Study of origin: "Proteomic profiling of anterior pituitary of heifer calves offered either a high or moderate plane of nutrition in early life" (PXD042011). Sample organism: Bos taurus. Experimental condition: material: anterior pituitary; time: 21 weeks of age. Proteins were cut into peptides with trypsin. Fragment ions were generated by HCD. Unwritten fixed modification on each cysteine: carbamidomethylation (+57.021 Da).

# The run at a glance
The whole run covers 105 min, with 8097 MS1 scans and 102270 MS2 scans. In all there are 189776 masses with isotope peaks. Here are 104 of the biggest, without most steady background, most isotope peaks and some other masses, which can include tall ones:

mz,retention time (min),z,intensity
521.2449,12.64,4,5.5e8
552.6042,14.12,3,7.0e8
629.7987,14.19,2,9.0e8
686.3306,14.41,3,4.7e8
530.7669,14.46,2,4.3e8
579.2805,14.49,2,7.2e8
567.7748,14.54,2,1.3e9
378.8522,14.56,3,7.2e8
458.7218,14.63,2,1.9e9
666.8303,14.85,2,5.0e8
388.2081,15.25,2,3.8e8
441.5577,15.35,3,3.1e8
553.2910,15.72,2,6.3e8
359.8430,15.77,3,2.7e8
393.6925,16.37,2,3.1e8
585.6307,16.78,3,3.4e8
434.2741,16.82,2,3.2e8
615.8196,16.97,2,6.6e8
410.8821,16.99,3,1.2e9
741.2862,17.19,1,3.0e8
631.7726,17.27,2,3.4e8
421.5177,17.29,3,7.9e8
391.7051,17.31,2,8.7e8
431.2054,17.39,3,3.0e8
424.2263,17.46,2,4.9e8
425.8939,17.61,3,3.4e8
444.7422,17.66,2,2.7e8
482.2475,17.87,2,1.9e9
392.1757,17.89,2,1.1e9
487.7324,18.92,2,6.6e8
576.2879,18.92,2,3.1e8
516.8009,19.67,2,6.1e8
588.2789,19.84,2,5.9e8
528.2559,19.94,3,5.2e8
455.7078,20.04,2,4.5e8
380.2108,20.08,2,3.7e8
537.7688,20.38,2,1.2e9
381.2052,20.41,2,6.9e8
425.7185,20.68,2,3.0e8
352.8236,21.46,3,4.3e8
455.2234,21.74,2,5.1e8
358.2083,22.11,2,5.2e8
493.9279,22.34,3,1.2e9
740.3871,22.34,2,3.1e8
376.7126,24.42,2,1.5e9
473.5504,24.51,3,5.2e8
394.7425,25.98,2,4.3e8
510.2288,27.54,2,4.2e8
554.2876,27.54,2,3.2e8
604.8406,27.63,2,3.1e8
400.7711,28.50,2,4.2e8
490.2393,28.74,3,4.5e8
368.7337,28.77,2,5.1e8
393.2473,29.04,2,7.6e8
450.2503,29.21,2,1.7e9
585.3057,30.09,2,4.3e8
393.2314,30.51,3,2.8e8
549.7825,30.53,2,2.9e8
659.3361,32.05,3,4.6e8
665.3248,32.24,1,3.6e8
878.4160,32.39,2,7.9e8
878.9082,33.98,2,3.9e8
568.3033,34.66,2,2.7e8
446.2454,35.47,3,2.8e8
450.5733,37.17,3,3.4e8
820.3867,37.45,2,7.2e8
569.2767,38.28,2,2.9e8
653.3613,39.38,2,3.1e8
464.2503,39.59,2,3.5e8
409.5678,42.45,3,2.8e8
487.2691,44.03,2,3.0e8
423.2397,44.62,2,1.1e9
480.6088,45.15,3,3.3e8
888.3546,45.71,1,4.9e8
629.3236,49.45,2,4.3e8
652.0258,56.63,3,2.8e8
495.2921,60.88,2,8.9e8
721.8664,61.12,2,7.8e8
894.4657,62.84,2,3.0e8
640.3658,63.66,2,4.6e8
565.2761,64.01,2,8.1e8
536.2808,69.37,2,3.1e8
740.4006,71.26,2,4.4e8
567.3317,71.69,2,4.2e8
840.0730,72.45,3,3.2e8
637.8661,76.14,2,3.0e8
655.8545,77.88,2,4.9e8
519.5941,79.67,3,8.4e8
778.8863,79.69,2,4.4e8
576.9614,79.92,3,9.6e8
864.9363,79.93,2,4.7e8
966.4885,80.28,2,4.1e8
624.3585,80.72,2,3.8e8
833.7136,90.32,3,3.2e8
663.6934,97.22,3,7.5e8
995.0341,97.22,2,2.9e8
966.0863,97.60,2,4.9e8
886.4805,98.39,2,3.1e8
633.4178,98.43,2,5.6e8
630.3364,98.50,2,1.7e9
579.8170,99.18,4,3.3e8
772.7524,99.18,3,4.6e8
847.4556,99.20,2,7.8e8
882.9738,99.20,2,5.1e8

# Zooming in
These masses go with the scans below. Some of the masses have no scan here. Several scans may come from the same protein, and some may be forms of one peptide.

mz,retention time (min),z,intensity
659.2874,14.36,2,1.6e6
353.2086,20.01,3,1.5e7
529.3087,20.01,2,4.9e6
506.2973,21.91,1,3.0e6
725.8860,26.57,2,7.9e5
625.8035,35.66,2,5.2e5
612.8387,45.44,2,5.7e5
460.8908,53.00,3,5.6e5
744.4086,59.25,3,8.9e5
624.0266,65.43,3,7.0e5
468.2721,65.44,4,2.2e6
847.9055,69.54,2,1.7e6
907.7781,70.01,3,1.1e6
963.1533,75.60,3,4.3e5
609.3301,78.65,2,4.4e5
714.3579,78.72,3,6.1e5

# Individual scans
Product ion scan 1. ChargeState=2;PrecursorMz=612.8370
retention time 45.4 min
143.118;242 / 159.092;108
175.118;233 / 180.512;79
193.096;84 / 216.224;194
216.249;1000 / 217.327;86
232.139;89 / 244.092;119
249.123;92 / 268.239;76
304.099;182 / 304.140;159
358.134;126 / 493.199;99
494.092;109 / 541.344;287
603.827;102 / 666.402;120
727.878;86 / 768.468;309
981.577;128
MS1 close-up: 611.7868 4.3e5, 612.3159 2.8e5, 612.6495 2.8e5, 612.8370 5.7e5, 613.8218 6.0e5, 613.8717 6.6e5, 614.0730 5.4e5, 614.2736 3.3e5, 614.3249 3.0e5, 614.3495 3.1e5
Fragment annotation:
175.12,y1 +R
232.14,y2 +G
541.34,y5 +PLV
768.47,y7 +QV
981.58,y9 +NV
244.09,b2 +NE
358.13,b3 +N
603.83,p-18^2
Putative IDs:
  NENVQVPLVGR: confident
Source protein: Lysophosphatidylcholine acyltransferase 2 (LPCAT2, A0A3Q1MPE0)

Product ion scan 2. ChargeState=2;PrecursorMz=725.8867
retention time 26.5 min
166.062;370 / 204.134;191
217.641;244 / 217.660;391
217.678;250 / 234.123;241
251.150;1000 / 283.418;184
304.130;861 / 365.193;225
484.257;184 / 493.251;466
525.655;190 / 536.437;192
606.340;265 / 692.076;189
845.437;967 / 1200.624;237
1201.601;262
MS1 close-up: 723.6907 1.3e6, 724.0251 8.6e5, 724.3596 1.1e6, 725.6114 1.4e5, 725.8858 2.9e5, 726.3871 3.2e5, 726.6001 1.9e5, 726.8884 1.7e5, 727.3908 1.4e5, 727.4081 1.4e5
Fragment annotation:
204.13,y2 +GK
845.44,y8
1200.62,y11 +NQI
251.15,b2 +IH
365.19,b3 +N
493.25,b4 +Q
606.34,b5 +I
Putative IDs:
  IHNQIPQITSDGK: probable
Source protein: ATP-dependent RNA helicase DDX1 (DDX1, Q0IIK5)

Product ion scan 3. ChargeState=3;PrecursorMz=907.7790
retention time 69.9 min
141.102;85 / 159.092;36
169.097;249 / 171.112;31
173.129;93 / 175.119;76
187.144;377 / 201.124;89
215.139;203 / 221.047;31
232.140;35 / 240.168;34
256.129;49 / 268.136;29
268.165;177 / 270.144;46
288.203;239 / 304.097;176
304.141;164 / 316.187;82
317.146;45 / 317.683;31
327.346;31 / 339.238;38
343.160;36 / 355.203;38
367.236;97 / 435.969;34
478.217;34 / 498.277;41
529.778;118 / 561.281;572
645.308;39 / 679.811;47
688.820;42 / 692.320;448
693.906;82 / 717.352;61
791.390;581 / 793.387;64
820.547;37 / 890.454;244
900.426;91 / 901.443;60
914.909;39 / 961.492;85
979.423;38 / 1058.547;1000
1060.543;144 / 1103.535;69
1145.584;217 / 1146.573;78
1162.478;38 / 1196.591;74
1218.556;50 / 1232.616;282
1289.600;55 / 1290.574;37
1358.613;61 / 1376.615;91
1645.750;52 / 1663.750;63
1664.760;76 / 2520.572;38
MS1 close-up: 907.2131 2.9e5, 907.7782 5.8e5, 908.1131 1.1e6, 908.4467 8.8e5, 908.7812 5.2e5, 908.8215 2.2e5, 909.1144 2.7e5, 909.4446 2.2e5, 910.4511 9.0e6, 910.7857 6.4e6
Fragment annotation:
175.12,y1 +R
232.14,y2 +G
561.28,y5 +PTM
692.32,y6 +M
791.39,y7 +V
890.45,y8 +V
961.49,y9 +A
1058.55,y10 +P
529.78,y10^2
1145.58,y11 +S
1232.62,y12 +S
215.14,b2 +TI
316.19,b3 +T
717.35,b6 +SQW
1103.54,b9 +KEE
1218.56,b10 +D
1289.60,b11 +A
645.31,b11^2
1376.62,b12 +S
688.82,b12^2
1358.61,b12-18
679.81,b12-18^2
1645.75,b15-18
187.14,a2
141.10,PA-28 internal
169.10,PA internal
171.11,AV internal
173.13,SL-28 internal
201.12,SL internal
256.13,SPA internal
268.17,PAV internal
317.15,TSQ internal
343.16,SSPA internal
367.24,PAVV internal
498.28,PAVVM internal
159.09,imm(W)
Putative IDs:
  TITSQWKEEDASLSSPAVVMPTMGR: confident
Source protein: Methylmalonate-semialdehyde/malonate-semialdehyde dehydrogenase [acylating], mitochondrial (ALDH6A1, Q07536)

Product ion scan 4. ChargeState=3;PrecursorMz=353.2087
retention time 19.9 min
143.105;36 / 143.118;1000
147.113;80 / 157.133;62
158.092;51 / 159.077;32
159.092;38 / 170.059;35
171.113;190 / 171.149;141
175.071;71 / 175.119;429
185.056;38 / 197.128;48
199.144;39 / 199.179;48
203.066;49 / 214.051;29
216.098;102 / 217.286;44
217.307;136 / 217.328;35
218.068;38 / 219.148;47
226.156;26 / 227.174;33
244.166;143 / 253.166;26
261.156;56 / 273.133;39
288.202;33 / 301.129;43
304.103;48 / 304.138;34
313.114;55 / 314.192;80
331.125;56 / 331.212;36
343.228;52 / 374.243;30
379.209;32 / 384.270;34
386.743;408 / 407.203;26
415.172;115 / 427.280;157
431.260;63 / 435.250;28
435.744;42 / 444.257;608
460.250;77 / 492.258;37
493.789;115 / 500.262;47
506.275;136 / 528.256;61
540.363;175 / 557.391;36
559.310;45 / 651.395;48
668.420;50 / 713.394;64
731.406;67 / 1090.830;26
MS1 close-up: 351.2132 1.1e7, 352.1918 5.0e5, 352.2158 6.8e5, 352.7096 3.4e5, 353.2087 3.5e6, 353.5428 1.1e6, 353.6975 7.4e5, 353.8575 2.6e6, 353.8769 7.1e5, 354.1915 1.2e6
Fragment annotation:
175.12,y1 +R
557.39,y4 +ILR
343.23,y5^2 +Q
386.74,y6^2 +S
444.26,y7^2 +D
493.79,y8^2 +V
171.11,b2 +AV
158.09,y1-17
314.19,y2-17
427.28,y3-17
540.36,y4-17
668.42,y5-17
435.25,y7-18^2
435.74,y7-17^2
143.12,a2
175.07,DS-28 internal
185.06,DS-18 internal
199.18,IL-28 internal
203.07,DS internal
216.10,SQ internal
227.17,IL internal
313.11,DSQ-18 internal
331.13,DSQ internal
Putative IDs:
  AVDSQILRR: confident
Source protein: Large ribosomal subunit protein eL6 (RPL6, Q58DQ3)

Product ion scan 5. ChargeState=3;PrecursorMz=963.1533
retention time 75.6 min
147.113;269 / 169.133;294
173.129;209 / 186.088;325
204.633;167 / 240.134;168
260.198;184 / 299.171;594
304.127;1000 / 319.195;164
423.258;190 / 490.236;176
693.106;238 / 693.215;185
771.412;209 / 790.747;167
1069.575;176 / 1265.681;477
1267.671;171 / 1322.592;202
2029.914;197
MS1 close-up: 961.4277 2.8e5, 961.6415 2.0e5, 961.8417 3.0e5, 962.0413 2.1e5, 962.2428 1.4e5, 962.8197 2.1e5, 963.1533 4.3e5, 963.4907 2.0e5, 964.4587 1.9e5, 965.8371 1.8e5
Fragment annotation:
147.11,y1 +K
260.20,y2 +L
423.26,y3 +Y
771.41,y6 +NYA
1069.58,y9 +AVQ
1265.68,y11 +PV
186.09,b2 +NA
299.17,b3 +L
240.13,PAA internal
Putative IDs:
  NALPAAGGAAGSGDGPQLDPVAVQNYAYLK selected as M+2: probable
Source protein: T-complex 11 like 1 (TCP11L1, A0A3Q1LT06)

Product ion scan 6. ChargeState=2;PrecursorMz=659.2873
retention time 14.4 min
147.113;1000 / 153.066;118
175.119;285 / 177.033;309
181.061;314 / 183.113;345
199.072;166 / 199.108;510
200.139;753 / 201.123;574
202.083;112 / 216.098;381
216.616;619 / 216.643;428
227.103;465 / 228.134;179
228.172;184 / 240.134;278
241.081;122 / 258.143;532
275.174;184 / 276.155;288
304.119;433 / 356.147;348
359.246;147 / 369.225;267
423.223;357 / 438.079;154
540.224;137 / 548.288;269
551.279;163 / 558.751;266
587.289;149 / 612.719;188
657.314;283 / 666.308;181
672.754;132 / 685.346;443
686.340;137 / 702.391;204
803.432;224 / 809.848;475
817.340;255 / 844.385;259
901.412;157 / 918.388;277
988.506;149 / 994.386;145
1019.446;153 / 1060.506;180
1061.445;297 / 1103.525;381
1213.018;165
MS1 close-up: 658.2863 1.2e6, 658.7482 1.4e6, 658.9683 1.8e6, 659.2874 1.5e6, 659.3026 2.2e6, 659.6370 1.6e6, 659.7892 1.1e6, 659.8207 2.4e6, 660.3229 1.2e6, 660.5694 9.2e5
Fragment annotation:
175.12,y1 +R
369.23,y3 +PP
657.31,y6 +GAC
817.34,y7 +C
918.39,y8 +T
1019.45,y9 +T
558.75,y10^2 +P
202.08,b2 +NS
Putative IDs:
  NSPTTCGACPPR: probable
Source protein: Zinc finger CCCH-type and G-patch domain containing (TNFRSF6B, A0AAF6DME2)

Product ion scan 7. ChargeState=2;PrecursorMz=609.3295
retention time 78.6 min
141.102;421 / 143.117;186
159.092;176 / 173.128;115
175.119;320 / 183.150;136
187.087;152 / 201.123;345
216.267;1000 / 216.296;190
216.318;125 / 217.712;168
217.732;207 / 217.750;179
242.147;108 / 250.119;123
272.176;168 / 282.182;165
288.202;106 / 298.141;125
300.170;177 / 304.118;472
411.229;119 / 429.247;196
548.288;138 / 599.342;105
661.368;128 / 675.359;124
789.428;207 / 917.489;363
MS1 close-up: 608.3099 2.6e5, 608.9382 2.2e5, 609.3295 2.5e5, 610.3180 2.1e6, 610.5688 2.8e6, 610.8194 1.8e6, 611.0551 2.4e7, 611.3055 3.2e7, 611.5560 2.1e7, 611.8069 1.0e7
Fragment annotation:
175.12,y1 +R
288.20,y2 +L
548.29,y4 +ME
661.37,y5 +L
789.43,y6 +Q
917.49,y7 +Q
300.17,b2 +LW
272.18,a2
159.09,imm(W)
Putative IDs:
  LWQQLMELR selected as M+1: confident
Source protein: Zinc finger CCCH-type and G-patch domain containing (TNFRSF6B, A0AAF6DME2)

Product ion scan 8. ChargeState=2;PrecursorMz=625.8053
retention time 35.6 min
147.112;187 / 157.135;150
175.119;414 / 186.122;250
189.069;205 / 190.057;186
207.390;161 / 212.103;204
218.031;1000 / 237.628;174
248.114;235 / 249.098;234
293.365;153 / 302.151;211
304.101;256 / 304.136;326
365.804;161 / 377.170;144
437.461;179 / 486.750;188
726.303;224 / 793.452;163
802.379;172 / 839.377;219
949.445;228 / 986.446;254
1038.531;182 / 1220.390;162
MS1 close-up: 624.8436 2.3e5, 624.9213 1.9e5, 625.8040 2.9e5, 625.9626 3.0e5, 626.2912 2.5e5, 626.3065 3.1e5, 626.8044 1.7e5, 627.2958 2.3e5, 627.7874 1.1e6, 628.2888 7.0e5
Fragment annotation:
147.11,y1 +K
802.38,y7
949.45,y8 +F
189.07,b2 +GM
302.15,b3 +I
Putative IDs:
  GMIFVCSATHK: likely
Source protein: Splicing factor 3B subunit 3 (SF3B3, A0JN52), if the peptide is right

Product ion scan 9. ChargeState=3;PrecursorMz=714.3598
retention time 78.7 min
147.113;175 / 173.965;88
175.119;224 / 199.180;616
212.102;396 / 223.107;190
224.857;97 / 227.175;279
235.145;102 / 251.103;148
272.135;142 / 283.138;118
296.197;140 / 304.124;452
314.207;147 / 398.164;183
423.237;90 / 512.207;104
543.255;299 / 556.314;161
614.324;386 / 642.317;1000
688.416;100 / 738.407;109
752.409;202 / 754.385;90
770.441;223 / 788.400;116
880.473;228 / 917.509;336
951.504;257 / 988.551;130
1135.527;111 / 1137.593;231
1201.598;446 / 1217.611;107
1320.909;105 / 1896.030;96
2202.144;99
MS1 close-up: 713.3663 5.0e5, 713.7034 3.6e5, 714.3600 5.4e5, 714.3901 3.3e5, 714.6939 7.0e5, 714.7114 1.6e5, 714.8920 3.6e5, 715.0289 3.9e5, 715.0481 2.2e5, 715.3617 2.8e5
Fragment annotation:
147.11,y1 +K
556.31,y4 +FYV
770.44,y6 +TL
917.51,y7 +F
988.55,y8 +A
1217.61,y10 +DN
272.14,b2 +RD
543.26,b5 +PSS
642.32,b6 +V
1135.53,b11-18
614.32,a6
283.14,PNA internal
398.16,PNAD internal
512.21,PNADN internal
Putative IDs:
  RDPSSVPNADNAFTLFYVK: confident
Source protein: Conserved oligomeric Golgi complex subunit 3 (COG3, E1BGA6)
Likely also present: IISYAQGFM[+15.9949]LLR, charge 2, m/z 714.39; its peaks: y1 175.12, b2 227.18, b3 314.21, y6 752.41, y7 880.47, y8 951.50, y10 1201.60

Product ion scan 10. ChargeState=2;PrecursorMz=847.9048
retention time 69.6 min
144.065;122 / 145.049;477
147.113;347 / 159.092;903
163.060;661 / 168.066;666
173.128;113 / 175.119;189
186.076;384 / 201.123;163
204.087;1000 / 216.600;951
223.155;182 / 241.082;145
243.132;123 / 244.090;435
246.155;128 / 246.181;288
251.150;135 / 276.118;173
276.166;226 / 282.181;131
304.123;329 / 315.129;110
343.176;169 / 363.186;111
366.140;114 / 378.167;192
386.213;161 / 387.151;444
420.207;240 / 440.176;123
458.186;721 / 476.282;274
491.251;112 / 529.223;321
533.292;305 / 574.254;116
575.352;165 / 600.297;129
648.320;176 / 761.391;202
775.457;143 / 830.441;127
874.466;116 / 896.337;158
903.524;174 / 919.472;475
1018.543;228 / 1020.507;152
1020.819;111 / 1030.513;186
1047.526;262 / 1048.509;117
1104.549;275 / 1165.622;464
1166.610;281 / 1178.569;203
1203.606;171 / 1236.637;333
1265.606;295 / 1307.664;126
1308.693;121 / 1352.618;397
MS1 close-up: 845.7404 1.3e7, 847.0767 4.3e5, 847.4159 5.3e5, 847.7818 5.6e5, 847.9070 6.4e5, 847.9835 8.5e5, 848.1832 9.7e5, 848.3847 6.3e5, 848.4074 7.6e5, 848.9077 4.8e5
Fragment annotation:
147.11,y1 +K
363.19,y3 +TD
420.21,y4 +G
533.29,y5 +L
648.32,y6 +D
919.47,y9 +ASL
1047.53,y10 +Q
1178.57,y11 +M
1265.61,y12 +S
1352.62,y13 +S
343.18,b3 +VGW
1030.51,y10-17
159.09,imm(W)
Putative IDs:
  VGWSSMQASLDLGTDK: confident
Source protein: ATP-dependent RNA helicase DDX1 (DDX1, Q0IIK5)

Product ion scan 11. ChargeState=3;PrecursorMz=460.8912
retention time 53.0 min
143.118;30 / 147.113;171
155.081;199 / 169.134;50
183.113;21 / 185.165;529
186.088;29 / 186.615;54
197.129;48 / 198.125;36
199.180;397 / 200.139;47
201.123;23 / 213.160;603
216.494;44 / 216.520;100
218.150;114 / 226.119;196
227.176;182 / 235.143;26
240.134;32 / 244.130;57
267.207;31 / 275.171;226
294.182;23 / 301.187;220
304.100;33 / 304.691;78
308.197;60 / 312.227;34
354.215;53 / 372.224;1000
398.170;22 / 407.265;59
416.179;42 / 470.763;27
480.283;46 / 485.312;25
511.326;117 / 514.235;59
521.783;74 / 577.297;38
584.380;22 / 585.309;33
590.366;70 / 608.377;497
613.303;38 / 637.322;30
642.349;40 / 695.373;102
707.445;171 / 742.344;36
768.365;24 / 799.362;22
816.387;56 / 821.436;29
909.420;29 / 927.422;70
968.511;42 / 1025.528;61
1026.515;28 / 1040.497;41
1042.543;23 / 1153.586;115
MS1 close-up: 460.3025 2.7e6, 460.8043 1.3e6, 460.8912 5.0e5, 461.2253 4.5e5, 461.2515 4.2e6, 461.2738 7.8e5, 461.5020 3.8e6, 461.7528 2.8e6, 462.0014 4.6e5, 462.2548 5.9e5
Fragment annotation:
147.11,y1 +K
407.27,y3 +FL
637.32,y5 +DD
768.37,y6 +M
514.24,b4
613.30,b5 +V
585.31,a5
Putative IDs:
  NRENVMDDFLK: probable
Source protein: 6-phosphofructo-2-kinase/fructose-2,6-bisphosphatase 2 (PFKFB2, P26285)
Likely also present: IVVPPLPGK, charge 2, m/z 460.30; its peaks: b2 213.16, y3 301.19, b3 312.23, y5 511.33, y6 608.38, y7 707.45

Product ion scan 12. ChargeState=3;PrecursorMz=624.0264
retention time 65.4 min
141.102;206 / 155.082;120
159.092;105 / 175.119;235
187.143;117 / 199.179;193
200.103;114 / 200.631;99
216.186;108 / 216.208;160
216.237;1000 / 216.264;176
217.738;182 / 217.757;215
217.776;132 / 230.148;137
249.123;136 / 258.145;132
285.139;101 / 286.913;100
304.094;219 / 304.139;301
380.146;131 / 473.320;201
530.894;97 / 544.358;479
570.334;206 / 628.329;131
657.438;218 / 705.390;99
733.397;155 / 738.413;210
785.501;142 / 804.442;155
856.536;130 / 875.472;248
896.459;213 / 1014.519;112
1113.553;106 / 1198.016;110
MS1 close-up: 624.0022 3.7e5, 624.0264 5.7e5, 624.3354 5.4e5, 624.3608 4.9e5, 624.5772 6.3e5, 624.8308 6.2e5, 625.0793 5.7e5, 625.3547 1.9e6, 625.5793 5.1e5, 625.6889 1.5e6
Fragment annotation:
473.32,y4
544.36,y5 +A
657.44,y6 +I
785.50,y7 +Q
856.54,y8 +A
738.41,b7
1014.52,b9 +FE
Putative IDs:
  SNRLPGIFEAQIAGLRK: probable
Source protein: Keratin, type II cytoskeletal 7 (KRT7, Q29S21) (or a close relative)

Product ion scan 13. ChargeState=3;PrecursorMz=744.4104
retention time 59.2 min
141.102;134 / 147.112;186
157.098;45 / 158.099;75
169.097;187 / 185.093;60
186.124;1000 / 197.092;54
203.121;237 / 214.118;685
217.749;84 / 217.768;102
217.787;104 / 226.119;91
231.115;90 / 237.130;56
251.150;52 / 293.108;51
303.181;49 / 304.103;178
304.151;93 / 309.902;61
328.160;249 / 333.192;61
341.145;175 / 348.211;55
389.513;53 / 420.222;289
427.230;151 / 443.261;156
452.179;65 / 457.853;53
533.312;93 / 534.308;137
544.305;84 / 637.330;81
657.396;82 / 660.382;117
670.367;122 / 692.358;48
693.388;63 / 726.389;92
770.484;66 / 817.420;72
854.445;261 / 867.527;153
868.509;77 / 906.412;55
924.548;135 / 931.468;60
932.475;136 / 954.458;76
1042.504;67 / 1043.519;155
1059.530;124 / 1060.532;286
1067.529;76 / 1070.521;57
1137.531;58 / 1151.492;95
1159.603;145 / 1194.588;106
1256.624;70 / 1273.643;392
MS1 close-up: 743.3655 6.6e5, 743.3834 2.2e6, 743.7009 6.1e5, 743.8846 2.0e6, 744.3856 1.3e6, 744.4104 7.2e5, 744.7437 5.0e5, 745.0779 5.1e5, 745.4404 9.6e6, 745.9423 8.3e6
Fragment annotation:
147.11,y1 +K
443.26,y4 +PQA
544.31,y5 +T
657.40,y6 +I
770.48,y7 +L
867.53,y8 +P
924.55,y9 +G
726.39,b7
854.45,b8 +Q
1194.59,b12
Putative IDs:
  LRVNAGDQPGADLGPLITPQAK: probable
Source protein: Methylmalonate-semialdehyde/malonate-semialdehyde dehydrogenase [acylating], mitochondrial (ALDH6A1, Q07536)

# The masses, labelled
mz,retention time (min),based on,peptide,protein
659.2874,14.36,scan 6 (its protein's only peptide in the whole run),NSPTTCGACPPR,TNFRSF6B (rests on one peptide)
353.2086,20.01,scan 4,AVDSQILRR,RPL6
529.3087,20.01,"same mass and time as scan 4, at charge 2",AVDSQILRR,RPL6
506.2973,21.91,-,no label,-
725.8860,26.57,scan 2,IHNQIPQITSDGK,DDX1
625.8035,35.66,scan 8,GMIFVCSATHK (uncertain),"SF3B3, if the peptide is right"
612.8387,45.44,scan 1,NENVQVPLVGR,LPCAT2
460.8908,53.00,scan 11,NRENVMDDFLK,PFKFB2
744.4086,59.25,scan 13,LRVNAGDQPGADLGPLITPQAK,ALDH6A1
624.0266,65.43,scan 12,SNRLPGIFEAQIAGLRK,KRT7 (or a close relative)
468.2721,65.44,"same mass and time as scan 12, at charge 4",SNRLPGIFEAQIAGLRK,KRT7 (or a close relative)
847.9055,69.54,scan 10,VGWSSMQASLDLGTDK,DDX1
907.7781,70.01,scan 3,TITSQWKEEDASLSSPAVVMPTMGR,ALDH6A1
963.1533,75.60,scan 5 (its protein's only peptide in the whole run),NALPAAGGAAGSGDGPQLDPVAVQNYAYLK selected as M+2,TCP11L1 (rests on one peptide)
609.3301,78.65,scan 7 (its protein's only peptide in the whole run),LWQQLMELR selected as M+1,TNFRSF6B (rests on one peptide)
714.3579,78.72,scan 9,RDPSSVPNADNAFTLFYVK,COG3

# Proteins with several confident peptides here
- Scans 2 and 10: 2 peptides of ATP-dependent RNA helicase DDX1 (DDX1, Q0IIK5). These scans cover residues 147-162 and 387-399 of its 740 residues.
- Scans 3 and 13: 2 peptides of Methylmalonate-semialdehyde/malonate-semialdehyde dehydrogenase [acylating], mitochondrial (ALDH6A1, Q07536). These scans cover residues 345-366 and 513-537 of its 537 residues.
- Scans 6 and 7: 2 peptides of Zinc finger CCCH-type and G-patch domain containing (TNFRSF6B, A0AAF6DME2). These scans cover residues 56-67 and 253-261 of its 330 residues.